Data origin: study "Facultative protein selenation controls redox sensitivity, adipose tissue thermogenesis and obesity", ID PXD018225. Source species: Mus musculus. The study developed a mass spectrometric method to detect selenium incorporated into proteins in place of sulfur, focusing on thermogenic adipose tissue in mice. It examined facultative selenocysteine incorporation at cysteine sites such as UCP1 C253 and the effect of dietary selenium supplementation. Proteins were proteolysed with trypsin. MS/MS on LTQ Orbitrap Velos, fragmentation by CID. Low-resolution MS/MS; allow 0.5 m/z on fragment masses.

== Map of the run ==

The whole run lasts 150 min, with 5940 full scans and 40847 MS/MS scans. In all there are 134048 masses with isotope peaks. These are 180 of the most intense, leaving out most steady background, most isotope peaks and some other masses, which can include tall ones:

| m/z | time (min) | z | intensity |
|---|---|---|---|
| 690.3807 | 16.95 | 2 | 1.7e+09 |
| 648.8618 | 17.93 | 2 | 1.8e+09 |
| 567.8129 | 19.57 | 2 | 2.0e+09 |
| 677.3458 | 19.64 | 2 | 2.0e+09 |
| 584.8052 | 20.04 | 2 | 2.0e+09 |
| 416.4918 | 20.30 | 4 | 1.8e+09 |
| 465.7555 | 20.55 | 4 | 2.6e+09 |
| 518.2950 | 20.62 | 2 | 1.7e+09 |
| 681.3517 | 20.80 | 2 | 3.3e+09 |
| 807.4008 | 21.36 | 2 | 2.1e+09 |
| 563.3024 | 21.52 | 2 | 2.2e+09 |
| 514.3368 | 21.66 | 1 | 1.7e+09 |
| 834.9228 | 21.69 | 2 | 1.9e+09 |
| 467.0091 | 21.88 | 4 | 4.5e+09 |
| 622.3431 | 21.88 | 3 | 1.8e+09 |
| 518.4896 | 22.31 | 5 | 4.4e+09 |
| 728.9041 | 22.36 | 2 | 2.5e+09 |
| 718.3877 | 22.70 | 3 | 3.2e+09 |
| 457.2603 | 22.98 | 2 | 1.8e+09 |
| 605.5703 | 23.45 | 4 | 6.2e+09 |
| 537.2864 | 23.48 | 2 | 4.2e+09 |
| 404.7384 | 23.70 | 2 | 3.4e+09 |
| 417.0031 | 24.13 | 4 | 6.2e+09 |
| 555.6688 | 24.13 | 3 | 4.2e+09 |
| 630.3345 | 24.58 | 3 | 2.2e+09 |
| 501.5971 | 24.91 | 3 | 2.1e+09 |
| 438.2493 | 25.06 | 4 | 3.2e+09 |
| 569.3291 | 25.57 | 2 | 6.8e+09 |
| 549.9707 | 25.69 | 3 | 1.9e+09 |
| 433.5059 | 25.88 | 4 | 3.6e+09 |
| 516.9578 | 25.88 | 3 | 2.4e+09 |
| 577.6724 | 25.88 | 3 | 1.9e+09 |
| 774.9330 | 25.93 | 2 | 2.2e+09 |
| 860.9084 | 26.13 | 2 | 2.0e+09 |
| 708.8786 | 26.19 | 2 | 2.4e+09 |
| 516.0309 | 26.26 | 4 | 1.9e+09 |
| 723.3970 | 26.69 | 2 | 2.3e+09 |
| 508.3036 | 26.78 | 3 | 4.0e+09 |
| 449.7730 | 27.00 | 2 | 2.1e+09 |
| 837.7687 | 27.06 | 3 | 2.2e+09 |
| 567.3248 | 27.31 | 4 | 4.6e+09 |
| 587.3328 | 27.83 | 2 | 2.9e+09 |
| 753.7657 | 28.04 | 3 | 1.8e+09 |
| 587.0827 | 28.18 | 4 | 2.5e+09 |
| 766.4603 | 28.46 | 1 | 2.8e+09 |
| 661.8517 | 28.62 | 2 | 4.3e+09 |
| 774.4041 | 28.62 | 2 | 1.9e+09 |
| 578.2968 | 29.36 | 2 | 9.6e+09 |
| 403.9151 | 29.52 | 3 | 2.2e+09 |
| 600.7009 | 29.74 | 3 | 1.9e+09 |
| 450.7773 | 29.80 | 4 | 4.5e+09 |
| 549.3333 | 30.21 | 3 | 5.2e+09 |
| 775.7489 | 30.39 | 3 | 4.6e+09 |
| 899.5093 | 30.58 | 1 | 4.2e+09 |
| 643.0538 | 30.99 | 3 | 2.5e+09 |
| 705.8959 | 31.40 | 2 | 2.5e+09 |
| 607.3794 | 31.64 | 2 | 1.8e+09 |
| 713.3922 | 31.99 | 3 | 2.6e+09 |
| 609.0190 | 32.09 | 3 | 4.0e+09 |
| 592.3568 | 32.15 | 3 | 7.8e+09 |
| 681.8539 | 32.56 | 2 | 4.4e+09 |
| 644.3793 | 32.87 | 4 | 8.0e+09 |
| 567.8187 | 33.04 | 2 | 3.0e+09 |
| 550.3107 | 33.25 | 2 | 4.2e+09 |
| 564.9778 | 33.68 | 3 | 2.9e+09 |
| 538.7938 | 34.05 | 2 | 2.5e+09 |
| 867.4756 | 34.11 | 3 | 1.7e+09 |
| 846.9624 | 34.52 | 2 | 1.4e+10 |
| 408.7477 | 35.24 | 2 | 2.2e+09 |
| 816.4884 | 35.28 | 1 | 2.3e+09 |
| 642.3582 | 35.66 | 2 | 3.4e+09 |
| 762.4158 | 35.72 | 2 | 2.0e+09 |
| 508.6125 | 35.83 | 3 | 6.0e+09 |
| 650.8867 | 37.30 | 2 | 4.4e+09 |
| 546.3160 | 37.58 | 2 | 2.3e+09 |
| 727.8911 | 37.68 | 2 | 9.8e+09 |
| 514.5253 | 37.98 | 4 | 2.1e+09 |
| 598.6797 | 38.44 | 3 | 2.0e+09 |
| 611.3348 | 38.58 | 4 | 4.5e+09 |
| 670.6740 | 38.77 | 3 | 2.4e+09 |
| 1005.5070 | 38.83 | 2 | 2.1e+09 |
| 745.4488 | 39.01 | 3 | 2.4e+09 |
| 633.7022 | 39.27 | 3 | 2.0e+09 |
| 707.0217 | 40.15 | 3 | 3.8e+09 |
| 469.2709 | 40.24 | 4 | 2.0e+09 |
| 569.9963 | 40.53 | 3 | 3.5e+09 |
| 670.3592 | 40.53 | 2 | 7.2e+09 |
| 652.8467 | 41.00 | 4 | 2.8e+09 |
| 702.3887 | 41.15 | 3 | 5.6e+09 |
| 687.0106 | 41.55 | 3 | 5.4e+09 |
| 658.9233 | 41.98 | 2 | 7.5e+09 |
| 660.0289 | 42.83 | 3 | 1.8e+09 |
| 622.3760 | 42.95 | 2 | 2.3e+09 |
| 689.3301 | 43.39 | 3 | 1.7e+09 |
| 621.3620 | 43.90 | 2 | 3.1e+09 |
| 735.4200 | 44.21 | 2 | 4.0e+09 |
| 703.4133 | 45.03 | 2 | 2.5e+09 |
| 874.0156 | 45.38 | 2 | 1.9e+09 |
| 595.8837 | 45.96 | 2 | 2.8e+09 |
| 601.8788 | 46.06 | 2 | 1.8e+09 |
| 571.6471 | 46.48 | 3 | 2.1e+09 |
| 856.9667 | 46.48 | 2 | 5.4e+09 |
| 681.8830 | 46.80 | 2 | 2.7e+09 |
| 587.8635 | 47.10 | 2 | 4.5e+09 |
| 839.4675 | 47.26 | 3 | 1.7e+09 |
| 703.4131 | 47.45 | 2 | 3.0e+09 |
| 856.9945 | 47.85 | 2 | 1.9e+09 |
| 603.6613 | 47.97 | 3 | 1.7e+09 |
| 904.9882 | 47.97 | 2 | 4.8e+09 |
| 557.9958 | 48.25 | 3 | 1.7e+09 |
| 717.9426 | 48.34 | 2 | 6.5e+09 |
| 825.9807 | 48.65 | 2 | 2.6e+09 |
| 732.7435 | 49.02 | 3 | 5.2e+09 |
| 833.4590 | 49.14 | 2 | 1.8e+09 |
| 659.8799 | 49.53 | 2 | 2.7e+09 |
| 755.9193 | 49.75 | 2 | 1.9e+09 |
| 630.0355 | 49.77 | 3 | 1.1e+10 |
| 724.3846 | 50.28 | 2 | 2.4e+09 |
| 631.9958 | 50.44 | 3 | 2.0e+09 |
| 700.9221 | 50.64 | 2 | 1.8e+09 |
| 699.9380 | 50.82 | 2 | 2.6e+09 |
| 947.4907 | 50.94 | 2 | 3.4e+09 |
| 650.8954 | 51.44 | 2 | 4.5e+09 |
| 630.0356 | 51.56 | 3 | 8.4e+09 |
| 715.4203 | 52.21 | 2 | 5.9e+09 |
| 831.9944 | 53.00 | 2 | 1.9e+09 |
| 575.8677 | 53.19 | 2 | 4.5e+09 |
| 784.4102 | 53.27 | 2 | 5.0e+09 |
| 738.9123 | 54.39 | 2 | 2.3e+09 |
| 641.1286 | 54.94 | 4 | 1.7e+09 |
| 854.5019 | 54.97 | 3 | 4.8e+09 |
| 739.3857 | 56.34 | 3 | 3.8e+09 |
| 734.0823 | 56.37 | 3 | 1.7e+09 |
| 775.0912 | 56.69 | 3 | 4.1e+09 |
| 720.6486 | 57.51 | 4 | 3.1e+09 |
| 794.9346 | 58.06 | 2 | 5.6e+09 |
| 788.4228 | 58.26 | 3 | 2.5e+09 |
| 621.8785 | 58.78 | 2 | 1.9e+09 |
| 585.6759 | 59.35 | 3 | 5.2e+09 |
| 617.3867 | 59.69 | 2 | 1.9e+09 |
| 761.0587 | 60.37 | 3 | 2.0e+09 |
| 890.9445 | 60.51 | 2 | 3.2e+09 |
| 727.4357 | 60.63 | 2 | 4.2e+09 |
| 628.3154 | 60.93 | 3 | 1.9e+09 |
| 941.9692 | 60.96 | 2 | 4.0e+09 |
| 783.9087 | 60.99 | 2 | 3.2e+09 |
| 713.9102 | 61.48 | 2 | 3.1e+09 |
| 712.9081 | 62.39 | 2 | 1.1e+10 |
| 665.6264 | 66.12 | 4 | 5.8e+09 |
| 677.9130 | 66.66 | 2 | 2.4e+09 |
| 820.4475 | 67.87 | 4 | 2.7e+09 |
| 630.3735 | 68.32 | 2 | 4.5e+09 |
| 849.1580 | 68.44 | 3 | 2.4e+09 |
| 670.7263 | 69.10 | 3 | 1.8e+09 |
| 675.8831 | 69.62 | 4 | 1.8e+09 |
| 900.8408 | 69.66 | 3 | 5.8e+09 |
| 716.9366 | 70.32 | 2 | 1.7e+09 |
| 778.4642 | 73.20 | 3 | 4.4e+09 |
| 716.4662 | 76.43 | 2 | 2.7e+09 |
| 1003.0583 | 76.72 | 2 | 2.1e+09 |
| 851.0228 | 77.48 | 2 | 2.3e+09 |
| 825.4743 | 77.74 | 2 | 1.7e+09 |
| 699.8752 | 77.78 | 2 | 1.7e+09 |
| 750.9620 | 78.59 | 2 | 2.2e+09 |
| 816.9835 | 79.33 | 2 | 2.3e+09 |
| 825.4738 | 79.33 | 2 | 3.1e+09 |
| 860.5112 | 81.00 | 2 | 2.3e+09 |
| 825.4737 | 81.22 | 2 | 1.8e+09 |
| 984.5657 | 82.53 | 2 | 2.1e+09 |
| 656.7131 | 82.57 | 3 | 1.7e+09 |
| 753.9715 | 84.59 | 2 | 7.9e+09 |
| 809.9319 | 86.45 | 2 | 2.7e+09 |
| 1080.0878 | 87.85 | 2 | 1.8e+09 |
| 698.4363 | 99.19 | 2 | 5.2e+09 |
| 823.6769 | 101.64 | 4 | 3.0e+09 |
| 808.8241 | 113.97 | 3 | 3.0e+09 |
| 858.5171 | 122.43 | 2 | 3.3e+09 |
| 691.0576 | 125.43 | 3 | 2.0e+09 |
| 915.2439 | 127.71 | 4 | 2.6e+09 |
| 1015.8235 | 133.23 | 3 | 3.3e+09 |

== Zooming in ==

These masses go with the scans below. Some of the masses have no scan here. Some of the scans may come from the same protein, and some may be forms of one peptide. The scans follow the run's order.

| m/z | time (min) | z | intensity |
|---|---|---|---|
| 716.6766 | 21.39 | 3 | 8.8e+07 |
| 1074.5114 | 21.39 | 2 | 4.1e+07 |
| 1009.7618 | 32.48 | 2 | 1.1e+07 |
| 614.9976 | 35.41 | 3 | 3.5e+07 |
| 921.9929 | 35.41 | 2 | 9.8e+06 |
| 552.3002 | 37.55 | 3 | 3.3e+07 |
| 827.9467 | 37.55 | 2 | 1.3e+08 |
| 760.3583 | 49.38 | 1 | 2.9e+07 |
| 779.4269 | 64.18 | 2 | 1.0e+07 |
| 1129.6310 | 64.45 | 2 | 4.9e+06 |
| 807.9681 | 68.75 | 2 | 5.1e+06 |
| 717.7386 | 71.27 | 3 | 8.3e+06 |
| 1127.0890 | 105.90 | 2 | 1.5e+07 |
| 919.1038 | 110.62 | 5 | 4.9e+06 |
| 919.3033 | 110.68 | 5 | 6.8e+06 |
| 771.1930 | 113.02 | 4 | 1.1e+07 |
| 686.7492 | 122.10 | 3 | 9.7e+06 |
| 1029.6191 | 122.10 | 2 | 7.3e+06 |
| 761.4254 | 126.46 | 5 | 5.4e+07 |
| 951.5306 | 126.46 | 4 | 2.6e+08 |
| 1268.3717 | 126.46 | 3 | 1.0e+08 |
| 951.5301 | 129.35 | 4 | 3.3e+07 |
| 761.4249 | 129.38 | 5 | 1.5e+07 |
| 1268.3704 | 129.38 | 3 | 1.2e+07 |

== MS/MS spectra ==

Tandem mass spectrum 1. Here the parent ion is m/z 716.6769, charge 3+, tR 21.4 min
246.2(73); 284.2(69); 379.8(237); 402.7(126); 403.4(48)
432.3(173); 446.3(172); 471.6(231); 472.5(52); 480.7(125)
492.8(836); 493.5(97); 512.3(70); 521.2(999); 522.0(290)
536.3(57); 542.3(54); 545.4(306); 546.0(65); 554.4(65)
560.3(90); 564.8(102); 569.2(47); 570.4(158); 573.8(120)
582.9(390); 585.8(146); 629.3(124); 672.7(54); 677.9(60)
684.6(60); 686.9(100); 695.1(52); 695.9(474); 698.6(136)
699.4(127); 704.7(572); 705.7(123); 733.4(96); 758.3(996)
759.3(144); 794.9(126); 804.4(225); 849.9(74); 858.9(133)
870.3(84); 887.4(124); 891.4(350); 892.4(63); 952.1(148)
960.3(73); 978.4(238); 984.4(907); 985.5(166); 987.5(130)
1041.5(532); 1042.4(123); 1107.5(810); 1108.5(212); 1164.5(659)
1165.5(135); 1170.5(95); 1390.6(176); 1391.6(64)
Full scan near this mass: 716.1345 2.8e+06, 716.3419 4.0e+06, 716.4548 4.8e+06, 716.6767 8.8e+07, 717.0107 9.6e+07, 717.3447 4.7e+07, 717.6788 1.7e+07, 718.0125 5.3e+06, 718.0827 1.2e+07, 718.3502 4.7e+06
Marked peaks:
  246.2 y2
  432.3 y4
  560.3 y5
  758.3 y7
  379.8 y7++
  887.4 y8
  984.4 y9
  492.8 y9++
  1041.5 y10
  1170.5 y11
  585.8 y11++
  629.3 y12++
  672.7 y13++
  733.4 b5
  804.4 b6
  402.7 b6++
  891.4 b7
  446.3 b7++
  978.4 b8
  1107.5 b9
  554.4 b9++
  1164.5 b10
  582.9 b10++
  1390.6 b12
  695.9 b12++
  794.9 b14++
  858.9 b15++
  952.1 b17++
  987.5 b18++
  542.3 y5-H2O
  870.3 y8-NH3
  512.3 y10-H2O++
  960.3 b8-H2O
  545.4 b9-H2O++
  573.8 b10-H2O++
  686.9 b12-H2O++
  849.9 b15-H2O++
  521.2 b3 or y10++
  759.3 y7 iso1
  892.4 b7 iso1
  985.5 y9 iso1
  1042.4 y10 iso1
  1108.5 b9 iso1
  1165.5 b10 iso1
  1391.6 b12 iso1
Candidates: {"[TMT6plex]-SGFPDASSEGPEPTQGEAR": 0.99}
Source protein: Caveolae-associated protein 1 (Cavin1, O54724)

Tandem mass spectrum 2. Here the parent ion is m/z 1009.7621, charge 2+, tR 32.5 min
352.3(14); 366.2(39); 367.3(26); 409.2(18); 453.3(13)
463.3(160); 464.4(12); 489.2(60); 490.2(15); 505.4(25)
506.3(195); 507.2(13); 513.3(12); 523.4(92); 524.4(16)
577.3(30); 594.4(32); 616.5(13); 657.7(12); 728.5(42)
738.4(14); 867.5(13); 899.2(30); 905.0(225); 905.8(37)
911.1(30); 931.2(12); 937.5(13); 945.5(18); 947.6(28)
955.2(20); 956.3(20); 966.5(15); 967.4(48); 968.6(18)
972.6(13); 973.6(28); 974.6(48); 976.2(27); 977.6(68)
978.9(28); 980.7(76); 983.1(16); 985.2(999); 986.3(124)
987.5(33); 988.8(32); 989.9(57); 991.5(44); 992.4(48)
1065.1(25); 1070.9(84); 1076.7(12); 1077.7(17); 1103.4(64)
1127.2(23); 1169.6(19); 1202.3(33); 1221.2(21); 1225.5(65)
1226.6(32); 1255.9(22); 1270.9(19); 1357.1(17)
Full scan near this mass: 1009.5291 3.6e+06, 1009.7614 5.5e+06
Marked peaks: no ion series assigned
Candidates: unidentified

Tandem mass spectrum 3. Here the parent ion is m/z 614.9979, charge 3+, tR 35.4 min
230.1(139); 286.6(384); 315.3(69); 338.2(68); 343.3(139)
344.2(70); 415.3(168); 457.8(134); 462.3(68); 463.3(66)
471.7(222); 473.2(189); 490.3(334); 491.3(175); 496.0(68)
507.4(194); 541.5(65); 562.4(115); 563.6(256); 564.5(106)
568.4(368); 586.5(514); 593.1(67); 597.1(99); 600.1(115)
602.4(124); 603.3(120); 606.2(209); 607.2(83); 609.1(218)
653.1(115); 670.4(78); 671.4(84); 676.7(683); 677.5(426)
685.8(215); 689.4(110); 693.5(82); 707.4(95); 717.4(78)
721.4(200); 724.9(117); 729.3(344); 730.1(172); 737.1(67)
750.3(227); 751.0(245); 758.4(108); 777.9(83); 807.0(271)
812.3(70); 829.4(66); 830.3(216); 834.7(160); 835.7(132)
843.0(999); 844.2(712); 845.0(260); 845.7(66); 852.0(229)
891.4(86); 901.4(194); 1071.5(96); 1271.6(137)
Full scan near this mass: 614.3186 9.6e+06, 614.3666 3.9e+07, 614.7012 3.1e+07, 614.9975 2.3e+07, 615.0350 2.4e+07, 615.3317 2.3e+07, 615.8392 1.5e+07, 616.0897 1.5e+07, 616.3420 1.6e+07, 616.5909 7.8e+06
Marked peaks:
  473.2 y4
  602.4 y5
  830.3 y6
  901.4 y7
  1071.5 y9
  1271.6 y11
  729.3 y13++
  286.6 b3++
  829.4 b6
  415.3 b6++
  471.7 b7++
  507.4 b8++
  685.8 b10++
  721.4 b11++
  777.9 b12++
  676.7 b10-H2O++
  609.1 precursor-H2O+++
Candidates: {"[TMT6plex]-RADTVGLAC[Nethylmaleimide]EAINR": 0.99}
Source protein: DnaJ heat shock protein family (Hsp40) member C13 (Dnajc13, D4AFX7)

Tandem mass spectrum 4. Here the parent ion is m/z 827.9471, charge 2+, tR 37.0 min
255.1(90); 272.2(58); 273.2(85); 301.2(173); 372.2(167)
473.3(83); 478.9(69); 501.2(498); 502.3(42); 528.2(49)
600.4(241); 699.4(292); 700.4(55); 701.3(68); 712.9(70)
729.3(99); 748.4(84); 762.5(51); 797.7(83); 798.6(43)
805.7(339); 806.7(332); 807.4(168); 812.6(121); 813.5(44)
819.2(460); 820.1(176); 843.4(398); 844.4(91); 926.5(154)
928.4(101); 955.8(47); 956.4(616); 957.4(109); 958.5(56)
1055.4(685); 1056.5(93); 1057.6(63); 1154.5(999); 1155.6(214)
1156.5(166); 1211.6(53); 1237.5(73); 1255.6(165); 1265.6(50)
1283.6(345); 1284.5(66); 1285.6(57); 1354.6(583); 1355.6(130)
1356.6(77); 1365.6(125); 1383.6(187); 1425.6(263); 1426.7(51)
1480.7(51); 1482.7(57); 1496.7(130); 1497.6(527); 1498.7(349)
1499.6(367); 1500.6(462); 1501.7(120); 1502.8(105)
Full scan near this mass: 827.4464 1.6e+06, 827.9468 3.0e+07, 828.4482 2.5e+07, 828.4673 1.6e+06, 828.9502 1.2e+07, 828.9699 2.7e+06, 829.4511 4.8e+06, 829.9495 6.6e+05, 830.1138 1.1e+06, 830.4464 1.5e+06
Marked peaks:
  272.2 y2
  600.4 y5
  699.4 y6
  812.6 y7
  926.5 y8
  1154.5 y9
  1283.6 y10
  1354.6 y11
  301.2 b1
  372.2 b2
  729.3 b4
  843.4 b5
  956.4 b6
  1055.4 b7
  1255.6 b9
  1383.6 b10
  1480.7 b11
  255.1 y2-NH3
  1265.6 y10-H2O
  1237.5 b9-H2O
  1365.6 b10-H2O
  273.2 a1
  473.3 a3
  701.3 a4
  928.4 a6
  501.2 y4 or b3
  819.2 precursor-H2O++
  700.4 y6 iso1
  813.5 y7 iso1
  844.4 b5 iso1
  957.4 b6 iso1
  1056.5 b7 iso1
  1155.6 y9 iso1
  1284.5 y10 iso1
  1355.6 y11 iso1
Candidates: {"[TMT6plex]-AAEC[Nethylmaleimide]NIVVTQPR": 0.99}
Source protein: ATP-dependent RNA helicase A (Dhx9, O70133)

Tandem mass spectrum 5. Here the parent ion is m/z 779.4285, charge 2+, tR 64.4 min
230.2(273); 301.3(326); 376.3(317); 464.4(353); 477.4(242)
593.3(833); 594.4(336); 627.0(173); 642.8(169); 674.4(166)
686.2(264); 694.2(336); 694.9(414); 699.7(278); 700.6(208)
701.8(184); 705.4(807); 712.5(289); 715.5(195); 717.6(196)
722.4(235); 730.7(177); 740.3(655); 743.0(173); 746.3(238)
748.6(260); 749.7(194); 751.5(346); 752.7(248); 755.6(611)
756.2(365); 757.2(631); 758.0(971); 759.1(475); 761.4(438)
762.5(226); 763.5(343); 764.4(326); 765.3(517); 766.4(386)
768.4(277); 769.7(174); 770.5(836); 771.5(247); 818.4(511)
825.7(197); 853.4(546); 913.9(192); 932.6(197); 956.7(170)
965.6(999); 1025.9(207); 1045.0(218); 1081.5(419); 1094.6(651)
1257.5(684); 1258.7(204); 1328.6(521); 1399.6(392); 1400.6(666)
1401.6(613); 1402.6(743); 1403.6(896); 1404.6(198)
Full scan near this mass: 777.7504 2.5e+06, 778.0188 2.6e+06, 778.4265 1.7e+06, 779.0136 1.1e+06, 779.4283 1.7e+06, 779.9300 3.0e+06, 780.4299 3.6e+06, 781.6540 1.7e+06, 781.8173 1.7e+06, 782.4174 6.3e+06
Marked peaks:
  376.3 y1
  477.4 y2
  705.4 y3
  818.4 y4
  965.6 y5
  1094.6 y6
  1257.5 y7
  301.3 b1
  464.4 b2
  593.3 b3
  740.3 b4
  853.4 b5
  1081.5 b6
  722.4 b4-H2O
  770.5 precursor-H2O++
  594.4 b3 iso1
  1258.7 y7 iso1
Candidates: {"[TMT6plex]-AYEFLC[Nethylmaleimide]TK[TMT6plex]": 0.99}
Source protein: DnaJ heat shock protein family (Hsp40) member C13 (Dnajc13, D4AFX7)

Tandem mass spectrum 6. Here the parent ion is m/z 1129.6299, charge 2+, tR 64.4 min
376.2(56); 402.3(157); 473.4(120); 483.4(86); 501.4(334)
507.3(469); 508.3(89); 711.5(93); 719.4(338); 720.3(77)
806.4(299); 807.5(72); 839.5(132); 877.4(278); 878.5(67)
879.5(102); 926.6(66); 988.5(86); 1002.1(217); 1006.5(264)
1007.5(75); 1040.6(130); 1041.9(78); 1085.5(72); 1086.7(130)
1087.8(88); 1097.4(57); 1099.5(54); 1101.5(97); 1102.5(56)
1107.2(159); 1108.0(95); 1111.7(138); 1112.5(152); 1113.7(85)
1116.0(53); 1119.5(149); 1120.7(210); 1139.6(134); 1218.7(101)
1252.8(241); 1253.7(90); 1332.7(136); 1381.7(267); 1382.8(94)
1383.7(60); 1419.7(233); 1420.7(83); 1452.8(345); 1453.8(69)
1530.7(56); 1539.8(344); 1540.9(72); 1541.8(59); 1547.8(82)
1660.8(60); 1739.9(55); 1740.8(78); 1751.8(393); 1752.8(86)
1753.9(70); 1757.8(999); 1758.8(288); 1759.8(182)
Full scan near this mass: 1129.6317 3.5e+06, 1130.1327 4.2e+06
Marked peaks:
  376.2 y1
  507.3 y2
  719.4 y4
  806.4 y5
  877.4 y6
  1006.5 y7
  1119.5 y8
  1218.7 y9
  1332.7 y10
  1419.7 y11
  1547.8 y12
  1660.8 y13
  1757.8 y14
  879.5 y14++
  402.3 b2
  501.4 b3
  711.5 b5
  839.5 b6
  926.6 b7
  1040.6 b8
  1139.6 b9
  1252.8 b10
  1381.7 b11
  1452.8 b12
  1539.8 b13
  1751.8 b15
  988.5 y7-H2O
  1101.5 y8-H2O
  1530.7 y12-NH3
  1739.9 y14-H2O
  1740.8 y14-NH3
  483.4 b3-H2O
  473.4 a3
  1111.7 a9
  1120.7 precursor-H2O++
  508.3 y2 iso1
  720.3 y4 iso1
  807.5 y5 iso1
  878.5 y6 iso1
  1007.5 y7 iso1
  1253.7 b10 iso1
  1382.8 b11 iso1
  1420.7 y11 iso1
  1453.8 b12 iso1
  1540.9 b13 iso1
  1752.8 b15 iso1
  1758.8 y14 iso1
Candidates: {"[TMT6plex]-ATVPLQSNVIEASPDMK[TMT6plex]": 0.99}
Source protein: DnaJ heat shock protein family (Hsp40) member C13 (Dnajc13, D4AFX7)

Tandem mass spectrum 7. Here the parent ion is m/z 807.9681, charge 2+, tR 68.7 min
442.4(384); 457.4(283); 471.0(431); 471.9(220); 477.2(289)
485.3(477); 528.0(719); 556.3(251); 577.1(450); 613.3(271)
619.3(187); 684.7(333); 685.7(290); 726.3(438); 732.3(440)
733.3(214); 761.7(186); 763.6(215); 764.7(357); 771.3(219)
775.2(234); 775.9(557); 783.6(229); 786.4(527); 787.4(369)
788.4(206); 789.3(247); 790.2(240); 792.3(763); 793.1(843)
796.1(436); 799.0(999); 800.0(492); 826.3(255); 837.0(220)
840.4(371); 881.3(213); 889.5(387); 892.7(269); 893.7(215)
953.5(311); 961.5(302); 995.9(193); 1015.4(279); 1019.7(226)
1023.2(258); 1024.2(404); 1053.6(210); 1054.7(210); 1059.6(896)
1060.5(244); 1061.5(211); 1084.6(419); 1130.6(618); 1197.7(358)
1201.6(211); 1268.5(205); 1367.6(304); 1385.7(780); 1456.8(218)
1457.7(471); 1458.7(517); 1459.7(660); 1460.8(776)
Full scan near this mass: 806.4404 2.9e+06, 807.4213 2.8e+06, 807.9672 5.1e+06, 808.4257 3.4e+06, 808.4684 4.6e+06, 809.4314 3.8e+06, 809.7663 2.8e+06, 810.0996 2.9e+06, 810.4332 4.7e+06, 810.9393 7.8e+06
Marked peaks:
  889.5 y8
  1059.6 y10
  1130.6 y11
  1201.6 y12
  485.3 b3
  556.3 b4
  613.3 b5
  726.3 b6
  840.4 b7
  953.5 b8
  1084.6 b9
  1197.7 b10
  457.4 a3
  799.0 precursor-H2O++
  1060.5 y10 iso1
Candidates: {"[TMT6plex]-PSAAGINLMIGSVR": 0.99}
Source protein: ATP-dependent RNA helicase A (Dhx9, O70133)

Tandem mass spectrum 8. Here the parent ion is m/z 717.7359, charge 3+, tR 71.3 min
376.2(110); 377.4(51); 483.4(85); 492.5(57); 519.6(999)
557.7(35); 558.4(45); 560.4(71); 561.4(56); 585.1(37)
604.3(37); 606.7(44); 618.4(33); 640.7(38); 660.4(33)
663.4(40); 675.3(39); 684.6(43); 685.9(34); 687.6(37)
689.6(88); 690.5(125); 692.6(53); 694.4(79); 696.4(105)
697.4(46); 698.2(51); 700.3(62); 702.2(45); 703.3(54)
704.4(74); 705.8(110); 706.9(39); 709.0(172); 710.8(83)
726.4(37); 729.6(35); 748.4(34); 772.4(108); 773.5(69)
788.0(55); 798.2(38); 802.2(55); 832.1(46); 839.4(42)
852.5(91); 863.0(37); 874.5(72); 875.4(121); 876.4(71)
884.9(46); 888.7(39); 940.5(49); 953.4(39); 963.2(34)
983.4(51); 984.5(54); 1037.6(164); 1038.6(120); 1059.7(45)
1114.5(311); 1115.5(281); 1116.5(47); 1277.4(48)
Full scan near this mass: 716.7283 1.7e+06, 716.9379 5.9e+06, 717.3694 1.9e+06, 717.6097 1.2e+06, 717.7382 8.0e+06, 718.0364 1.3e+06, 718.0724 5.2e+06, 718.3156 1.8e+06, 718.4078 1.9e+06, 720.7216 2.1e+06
Marked peaks:
  376.2 y1
  675.3 y4
  772.4 y5
  940.5 y7
  1037.6 y8
  519.6 y8++
  726.4 b5
  839.4 b6
  983.4 b8
  1114.5 b9
  690.5 b12++
  483.4 b8-H2O++
  773.5 y5 iso1
  1038.6 y8 iso1
Candidates: {"[TMT6plex]-GQPVDLSGMPPAPADLK[TMT6plex]": 0.90}
Source protein: Coiled-coil and C2 domain-containing protein 1B (Cc2d1b, Q8BRN9)

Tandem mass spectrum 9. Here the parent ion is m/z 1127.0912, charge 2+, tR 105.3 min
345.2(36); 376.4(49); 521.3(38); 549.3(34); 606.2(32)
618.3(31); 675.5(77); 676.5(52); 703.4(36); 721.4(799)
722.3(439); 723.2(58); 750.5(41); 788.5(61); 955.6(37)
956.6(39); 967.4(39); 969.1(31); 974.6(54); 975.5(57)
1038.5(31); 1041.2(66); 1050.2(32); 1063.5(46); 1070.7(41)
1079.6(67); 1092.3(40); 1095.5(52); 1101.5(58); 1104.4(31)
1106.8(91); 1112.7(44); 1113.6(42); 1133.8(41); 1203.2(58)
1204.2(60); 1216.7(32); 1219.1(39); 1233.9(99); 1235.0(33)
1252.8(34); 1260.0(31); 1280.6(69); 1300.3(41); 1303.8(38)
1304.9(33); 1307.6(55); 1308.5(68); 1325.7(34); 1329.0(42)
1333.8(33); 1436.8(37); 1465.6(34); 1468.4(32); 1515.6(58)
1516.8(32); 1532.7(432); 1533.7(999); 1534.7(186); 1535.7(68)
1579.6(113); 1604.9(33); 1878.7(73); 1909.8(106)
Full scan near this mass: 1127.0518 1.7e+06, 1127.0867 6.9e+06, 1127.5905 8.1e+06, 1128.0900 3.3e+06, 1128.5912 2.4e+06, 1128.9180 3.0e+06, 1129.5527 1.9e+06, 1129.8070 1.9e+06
Marked peaks:
  376.4 y1
  618.3 y3
  675.5 y4
  788.5 y5
  974.6 y6
  1307.6 y9
  1532.7 y11
  345.2 b1
  549.3 b3
  606.2 b4
  721.4 b5
  1465.6 b11
  956.6 y6-H2O
  1233.9 y8-NH3
  703.4 b5-H2O
  521.3 a3
  975.5 a8
  722.3 b5 iso1
  1235.0 y8-NH3 iso1
Candidates: {"[TMT6plex]-DGFGDPQGEFWLGLEK[TMT6plex]": 0.99}
Source protein: Angiopoietin-related protein 4 (Angptl4, Q9Z1P8)

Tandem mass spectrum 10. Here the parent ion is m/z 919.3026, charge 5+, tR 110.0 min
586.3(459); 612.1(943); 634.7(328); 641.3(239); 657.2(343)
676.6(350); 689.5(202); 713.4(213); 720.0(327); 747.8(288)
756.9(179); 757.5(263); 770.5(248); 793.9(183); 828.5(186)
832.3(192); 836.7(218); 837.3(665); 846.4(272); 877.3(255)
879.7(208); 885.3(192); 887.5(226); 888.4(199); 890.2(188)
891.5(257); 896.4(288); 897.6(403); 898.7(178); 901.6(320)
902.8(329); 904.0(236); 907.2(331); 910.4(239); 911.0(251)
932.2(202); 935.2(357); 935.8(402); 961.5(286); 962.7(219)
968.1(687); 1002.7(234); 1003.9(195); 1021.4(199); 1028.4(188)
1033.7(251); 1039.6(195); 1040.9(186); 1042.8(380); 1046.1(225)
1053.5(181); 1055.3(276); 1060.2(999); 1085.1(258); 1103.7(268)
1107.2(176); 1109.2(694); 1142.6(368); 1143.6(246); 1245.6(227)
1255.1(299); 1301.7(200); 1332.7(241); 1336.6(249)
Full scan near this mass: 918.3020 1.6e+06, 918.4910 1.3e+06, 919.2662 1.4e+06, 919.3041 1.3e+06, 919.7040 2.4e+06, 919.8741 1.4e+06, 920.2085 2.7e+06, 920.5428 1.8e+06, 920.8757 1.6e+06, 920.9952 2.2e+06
Marked peaks:
  612.1 y6++
  676.6 y7++
  720.0 y8++
  1042.8 y13++
  1107.2 y14++
  1060.2 y21+++
  1109.2 y22+++
  586.3 b3
  770.5 b5
  935.2 b13++
  1255.1 b19++
Candidates: {"[TMT6plex]-DQIPSPGLMVFPK[TMT6plex]PQTALEYTFSM[Oxidation]SEPQTYK[TMT6plex]K[TMT6plex] picked at isotope +1": 0.80}
Source protein: Sodium/potassium-transporting ATPase subunit beta-3 (Atp1b3, P97370), if the peptide is right

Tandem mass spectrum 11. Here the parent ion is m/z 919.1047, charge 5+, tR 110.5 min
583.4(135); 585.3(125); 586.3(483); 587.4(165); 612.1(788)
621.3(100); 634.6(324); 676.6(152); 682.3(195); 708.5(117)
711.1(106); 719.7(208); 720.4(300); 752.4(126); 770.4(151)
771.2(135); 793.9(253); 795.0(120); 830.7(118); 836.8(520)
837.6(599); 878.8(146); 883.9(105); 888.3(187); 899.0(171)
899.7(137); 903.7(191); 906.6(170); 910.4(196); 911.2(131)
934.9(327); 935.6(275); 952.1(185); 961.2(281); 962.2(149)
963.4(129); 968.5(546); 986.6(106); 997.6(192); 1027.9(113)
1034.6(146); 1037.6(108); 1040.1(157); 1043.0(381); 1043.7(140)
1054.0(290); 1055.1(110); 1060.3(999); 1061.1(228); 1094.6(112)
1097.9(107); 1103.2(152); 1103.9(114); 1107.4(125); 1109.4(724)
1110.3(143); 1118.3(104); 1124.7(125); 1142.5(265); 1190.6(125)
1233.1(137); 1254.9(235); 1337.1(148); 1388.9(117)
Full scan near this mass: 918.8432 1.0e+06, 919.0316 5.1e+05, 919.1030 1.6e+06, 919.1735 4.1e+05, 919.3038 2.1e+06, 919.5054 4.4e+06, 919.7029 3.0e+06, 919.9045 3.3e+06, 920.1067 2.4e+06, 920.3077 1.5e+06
Marked peaks:
  997.6 y4
  612.1 y6++
  676.6 y7++
  961.2 y12++
  1060.3 y21+++
  1109.4 y22+++
  586.3 b3
  770.4 b5
  1037.6 b8
  934.9 b13++
  1254.9 b19++
  752.4 b5-H2O
  587.4 b3 iso1
Candidates: {"[TMT6plex]-DQIPSPGLMVFPK[TMT6plex]PQTALEYTFSM[Oxidation]SEPQTYK[TMT6plex]K[TMT6plex]": 0.98}
Source protein: Sodium/potassium-transporting ATPase subunit beta-3 (Atp1b3, P97370)

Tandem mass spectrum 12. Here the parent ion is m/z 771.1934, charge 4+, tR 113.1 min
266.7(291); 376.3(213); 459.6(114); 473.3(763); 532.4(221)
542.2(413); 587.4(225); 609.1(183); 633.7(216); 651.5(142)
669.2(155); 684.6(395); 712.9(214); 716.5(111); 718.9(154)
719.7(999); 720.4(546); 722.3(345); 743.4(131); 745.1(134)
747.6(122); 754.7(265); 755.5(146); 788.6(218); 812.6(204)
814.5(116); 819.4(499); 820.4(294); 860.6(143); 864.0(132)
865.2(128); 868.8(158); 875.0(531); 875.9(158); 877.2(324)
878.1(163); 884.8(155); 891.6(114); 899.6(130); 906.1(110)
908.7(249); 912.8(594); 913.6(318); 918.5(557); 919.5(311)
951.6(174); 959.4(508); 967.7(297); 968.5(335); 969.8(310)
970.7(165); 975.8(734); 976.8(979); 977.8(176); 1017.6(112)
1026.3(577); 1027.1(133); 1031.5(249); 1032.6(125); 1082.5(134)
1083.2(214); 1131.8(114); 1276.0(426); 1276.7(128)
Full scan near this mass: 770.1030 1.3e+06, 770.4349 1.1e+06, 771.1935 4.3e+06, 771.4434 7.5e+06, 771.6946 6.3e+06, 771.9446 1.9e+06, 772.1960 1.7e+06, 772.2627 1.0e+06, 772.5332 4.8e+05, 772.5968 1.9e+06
Marked peaks:
  532.4 y2
  266.7 y2++
  812.6 y9++
  877.2 y10++
  912.8 y11++
  976.8 y12++
  651.5 y12+++
  1026.3 y13++
  684.6 y13+++
  1082.5 y14++
  722.3 y14+++
  720.4 b4
  819.4 b5
  918.5 b6
  1031.5 b7
  1276.0 b18++
  743.4 y4-H2O
  891.6 y5-NH3
  587.4 b3-H2O
  899.6 b12-H2O++
  908.7 b12++ or y5
  820.4 b5 iso1
  919.5 b6 iso1
  1032.6 b7 iso1
Candidates: {"[TMT6plex]-DLFDVVIVQAEK[TMT6plex]PNFFNDK[TMT6plex]R": 0.99}
Source protein: 5'-nucleotidase domain-containing protein 3 (Nt5dc3, Q3UHB1)

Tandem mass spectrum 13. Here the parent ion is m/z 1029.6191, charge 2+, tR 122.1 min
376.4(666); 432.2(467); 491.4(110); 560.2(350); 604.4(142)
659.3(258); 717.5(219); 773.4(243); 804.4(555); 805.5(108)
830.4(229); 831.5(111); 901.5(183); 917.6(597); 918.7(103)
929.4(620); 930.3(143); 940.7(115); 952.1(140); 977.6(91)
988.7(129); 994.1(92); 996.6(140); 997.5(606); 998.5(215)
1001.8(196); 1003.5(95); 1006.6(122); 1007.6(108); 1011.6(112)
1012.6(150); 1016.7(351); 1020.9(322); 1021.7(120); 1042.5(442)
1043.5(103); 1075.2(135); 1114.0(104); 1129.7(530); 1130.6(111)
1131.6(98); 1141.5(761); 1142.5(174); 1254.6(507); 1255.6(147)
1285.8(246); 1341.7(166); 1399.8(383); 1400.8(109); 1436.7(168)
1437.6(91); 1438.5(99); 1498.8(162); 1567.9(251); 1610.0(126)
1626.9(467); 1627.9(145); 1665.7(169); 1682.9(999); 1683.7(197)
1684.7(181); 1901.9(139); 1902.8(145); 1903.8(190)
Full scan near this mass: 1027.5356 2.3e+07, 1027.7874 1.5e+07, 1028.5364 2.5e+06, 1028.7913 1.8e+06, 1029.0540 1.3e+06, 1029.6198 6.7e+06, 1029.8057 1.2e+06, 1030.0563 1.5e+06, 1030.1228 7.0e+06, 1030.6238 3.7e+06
Marked peaks:
  376.4 y1
  491.4 y2
  604.4 y3
  717.5 y4
  804.4 y5
  917.6 y6
  1016.7 y7
  1129.7 y8
  1285.8 y10
  1399.8 y11
  1498.8 y12
  1626.9 y13
  432.2 b2
  560.2 b3
  659.3 b4
  773.4 b5
  830.4 b6
  929.4 b7
  1042.5 b8
  1141.5 b9
  1254.6 b10
  1341.7 b11
  1567.9 b13
  1682.9 b14
  1610.0 y13-NH3
  1436.7 b12-H2O
  901.5 a7
  1020.9 precursor-H2O++
  805.5 y5 iso1
  831.5 b6 iso1
  918.7 y6 iso1
  930.3 b7 iso1
  1043.5 b8 iso1
  1130.6 y8 iso1
  1142.5 b9 iso1
  1255.6 b10 iso1
  1400.8 y11 iso1
  1437.6 b12-H2O iso1
  1627.9 y13 iso1
  1683.7 b14 iso1
Candidates: {"[TMT6plex]-SDQVNGVLVLSLLDK[TMT6plex]": 0.99}
Source protein: Caveolae-associated protein 1 (Cavin1, O54724)

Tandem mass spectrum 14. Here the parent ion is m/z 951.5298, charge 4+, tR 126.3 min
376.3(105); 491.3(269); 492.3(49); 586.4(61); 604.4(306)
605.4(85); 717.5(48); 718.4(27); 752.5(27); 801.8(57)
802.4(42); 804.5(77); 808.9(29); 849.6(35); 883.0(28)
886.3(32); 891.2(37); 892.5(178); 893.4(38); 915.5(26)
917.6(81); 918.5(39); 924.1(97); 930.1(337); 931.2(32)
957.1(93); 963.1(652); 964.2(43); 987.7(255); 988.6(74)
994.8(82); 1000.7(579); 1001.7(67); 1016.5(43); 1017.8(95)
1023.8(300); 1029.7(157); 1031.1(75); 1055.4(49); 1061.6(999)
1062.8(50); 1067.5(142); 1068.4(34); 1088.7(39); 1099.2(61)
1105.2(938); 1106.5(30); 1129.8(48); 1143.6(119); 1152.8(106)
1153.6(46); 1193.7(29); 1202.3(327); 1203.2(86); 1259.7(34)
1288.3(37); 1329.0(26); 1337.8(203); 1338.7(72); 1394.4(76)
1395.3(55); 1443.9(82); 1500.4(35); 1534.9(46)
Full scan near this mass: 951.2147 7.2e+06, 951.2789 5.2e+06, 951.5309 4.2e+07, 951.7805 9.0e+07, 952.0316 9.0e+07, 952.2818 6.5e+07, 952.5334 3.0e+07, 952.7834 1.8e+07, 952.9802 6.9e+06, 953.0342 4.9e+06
Compared with scan 13, the neutral mass is about 1744.87 Da heavier. Shared peaks include that scan's y1, y2, y3, y4, y5, y6 and y8.
Marked peaks:
  376.3 y1
  491.3 y2
  604.4 y3
  717.5 y4
  804.5 y5
  917.6 y6
  1129.8 y8
  987.7 b15++
  1031.1 b16++
  1088.7 b17++
  1152.8 b18++
  1202.3 b19++
  1259.7 b20++
  1288.3 b21++
  1337.8 b22++
  1394.4 b23++
  1443.9 b24++
  1500.4 b25++
  586.4 y3-H2O
  1143.6 b18-H2O++
  492.3 y2 iso1
  605.4 y3 iso1
  718.4 y4 iso1
  918.5 y6 iso1
Candidates: {"[TMT6plex]-ATEEPSGTGSDELIK[TMT6plex]SDQVN[Deamidated]GVLVLSLLDK[TMT6plex]": 0.85, "[TMT6plex]-ATEEPSGTGSDELIK[TMT6plex]SDQ[Deamidated]VNGVLVLSLLDK[TMT6plex]": 0.10}
Too few site-determining ions to place the modification firmly.
Source protein: Caveolae-associated protein 1 (Cavin1, O54724)

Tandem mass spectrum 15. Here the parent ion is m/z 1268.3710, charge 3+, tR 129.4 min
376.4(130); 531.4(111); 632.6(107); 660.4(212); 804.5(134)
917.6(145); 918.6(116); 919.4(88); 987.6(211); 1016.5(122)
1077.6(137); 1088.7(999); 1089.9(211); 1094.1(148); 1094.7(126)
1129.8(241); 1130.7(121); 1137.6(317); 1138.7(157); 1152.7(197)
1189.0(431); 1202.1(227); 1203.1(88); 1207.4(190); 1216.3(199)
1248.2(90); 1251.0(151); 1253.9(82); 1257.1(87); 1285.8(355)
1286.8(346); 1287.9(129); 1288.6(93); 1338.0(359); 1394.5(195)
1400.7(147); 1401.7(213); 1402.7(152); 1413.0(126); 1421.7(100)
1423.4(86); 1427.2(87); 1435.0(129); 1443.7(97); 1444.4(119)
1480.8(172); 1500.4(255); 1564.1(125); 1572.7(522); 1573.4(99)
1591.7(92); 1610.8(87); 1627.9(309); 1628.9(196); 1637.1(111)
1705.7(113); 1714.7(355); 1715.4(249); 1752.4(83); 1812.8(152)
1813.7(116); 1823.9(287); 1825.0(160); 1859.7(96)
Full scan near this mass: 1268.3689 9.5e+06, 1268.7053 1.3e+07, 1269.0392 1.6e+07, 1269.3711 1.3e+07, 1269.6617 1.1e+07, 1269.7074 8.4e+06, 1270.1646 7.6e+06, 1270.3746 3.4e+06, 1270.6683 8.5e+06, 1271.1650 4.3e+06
Same neutral mass as scan 14, in a different charge state, but 3 min later. Shared peaks include that scan's b21++, b22++, b23++, b25++, y1, y5, y6 and y8.
Marked peaks:
  376.4 y1
  804.5 y5
  917.6 y6
  1129.8 y8
  1285.8 y10
  1400.7 y11
  1627.9 y13
  1094.1 y16++
  1207.4 y18++
  1401.7 y22++
  1572.7 y26++
  1637.1 y27++
  1752.4 y29++
  531.4 b3
  660.4 b4
  1088.7 b17++
  1152.7 b18++
  1202.1 b19++
  1288.6 b21++
  1338.0 b22++
  1394.5 b23++
  1500.4 b25++
  1714.7 b29++
  1435.0 b24-H2O++
  987.6 b15++ or y24+++
  1016.5 y7 or y25+++
  1443.7 b24++ or y23-NH3++
  1130.7 y8 iso1
  1286.8 y10 iso1
  1628.9 y13 iso1
Candidates: {"[TMT6plex]-ATEEPSGTGSDELIK[TMT6plex]SDQVN[Deamidated]GVLVLSLLDK[TMT6plex]": 0.90}
Source protein: Caveolae-associated protein 1 (Cavin1, O54724)

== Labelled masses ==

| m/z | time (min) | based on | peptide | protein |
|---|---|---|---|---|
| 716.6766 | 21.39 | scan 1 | [TMT6plex]-SGFPDASSEGPEPTQGEAR | Cavin1 |
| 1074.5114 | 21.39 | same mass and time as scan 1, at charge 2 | [TMT6plex]-SGFPDASSEGPEPTQGEAR | Cavin1 |
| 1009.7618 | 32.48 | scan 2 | unassigned | - |
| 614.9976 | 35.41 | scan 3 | [TMT6plex]-RADTVGLAC[Nethylmaleimide]EAINR | Dnajc13 |
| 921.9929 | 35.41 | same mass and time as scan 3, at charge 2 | [TMT6plex]-RADTVGLAC[Nethylmaleimide]EAINR | Dnajc13 |
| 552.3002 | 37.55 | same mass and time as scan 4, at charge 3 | [TMT6plex]-AAEC[Nethylmaleimide]NIVVTQPR | Dhx9 |
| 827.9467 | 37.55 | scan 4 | [TMT6plex]-AAEC[Nethylmaleimide]NIVVTQPR | Dhx9 |
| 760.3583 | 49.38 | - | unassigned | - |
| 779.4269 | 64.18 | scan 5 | [TMT6plex]-AYEFLC[Nethylmaleimide]TK[TMT6plex] | Dnajc13 |
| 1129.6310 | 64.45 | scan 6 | [TMT6plex]-ATVPLQSNVIEASPDMK[TMT6plex] | Dnajc13 |
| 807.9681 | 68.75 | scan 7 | [TMT6plex]-PSAAGINLMIGSVR | Dhx9 |
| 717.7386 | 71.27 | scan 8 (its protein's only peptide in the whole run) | [TMT6plex]-GQPVDLSGMPPAPADLK[TMT6plex] | Cc2d1b (rests on one peptide) |
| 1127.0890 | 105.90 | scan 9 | [TMT6plex]-DGFGDPQGEFWLGLEK[TMT6plex] | Angptl4 |
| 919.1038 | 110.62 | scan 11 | [TMT6plex]-DQIPSPGLMVFPK[TMT6plex]PQTALEYTFSM[Oxidation]SEPQTYK[TMT6plex]K[TMT6plex] | Atp1b3 |
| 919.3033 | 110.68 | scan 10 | [TMT6plex]-DQIPSPGLMVFPK[TMT6plex]PQTALEYTFSM[Oxidation]SEPQTYK[TMT6plex]K[TMT6plex] picked at isotope +1 (uncertain) | Atp1b3, if the peptide is right |
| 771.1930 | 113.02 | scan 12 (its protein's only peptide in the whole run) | [TMT6plex]-DLFDVVIVQAEK[TMT6plex]PNFFNDK[TMT6plex]R | Nt5dc3 (rests on one peptide) |
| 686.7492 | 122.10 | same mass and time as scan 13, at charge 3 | [TMT6plex]-SDQVNGVLVLSLLDK[TMT6plex] | Cavin1 |
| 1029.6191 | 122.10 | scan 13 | [TMT6plex]-SDQVNGVLVLSLLDK[TMT6plex] | Cavin1 |
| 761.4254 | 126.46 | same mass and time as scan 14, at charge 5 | [TMT6plex]-ATEEPSGTGSDELIK[TMT6plex]SDQVN[Deamidated]GVLVLSLLDK[TMT6plex] (site uncertain) | Cavin1 |
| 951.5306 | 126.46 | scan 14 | [TMT6plex]-ATEEPSGTGSDELIK[TMT6plex]SDQVN[Deamidated]GVLVLSLLDK[TMT6plex] (site uncertain) | Cavin1 |
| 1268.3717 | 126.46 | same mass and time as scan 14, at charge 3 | [TMT6plex]-ATEEPSGTGSDELIK[TMT6plex]SDQVN[Deamidated]GVLVLSLLDK[TMT6plex] (site uncertain) | Cavin1 |
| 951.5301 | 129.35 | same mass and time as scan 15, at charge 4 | [TMT6plex]-ATEEPSGTGSDELIK[TMT6plex]SDQVN[Deamidated]GVLVLSLLDK[TMT6plex] | Cavin1 |
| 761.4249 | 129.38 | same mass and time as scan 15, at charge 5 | [TMT6plex]-ATEEPSGTGSDELIK[TMT6plex]SDQVN[Deamidated]GVLVLSLLDK[TMT6plex] | Cavin1 |
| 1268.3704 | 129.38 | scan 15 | [TMT6plex]-ATEEPSGTGSDELIK[TMT6plex]SDQVN[Deamidated]GVLVLSLLDK[TMT6plex] | Cavin1 |

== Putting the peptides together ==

- Scans 1, 13, 14 and 15: 3 peptides of Caveolae-associated protein 1 (Cavin1, O54724). These scans cover residues 14-62 of its 392 residues.
- Scans 3, 5 and 6: 3 peptides of DnaJ heat shock protein family (Hsp40) member C13 (Dnajc13, D4AFX7). These scans cover residues 958-974, 1354-1361 and 2107-2120 of its 2248 residues.
- Scans 4 and 7: 2 peptides of ATP-dependent RNA helicase A (Dhx9, O70133). These scans cover residues 437-448 and 1142-1155 of its 1380 residues.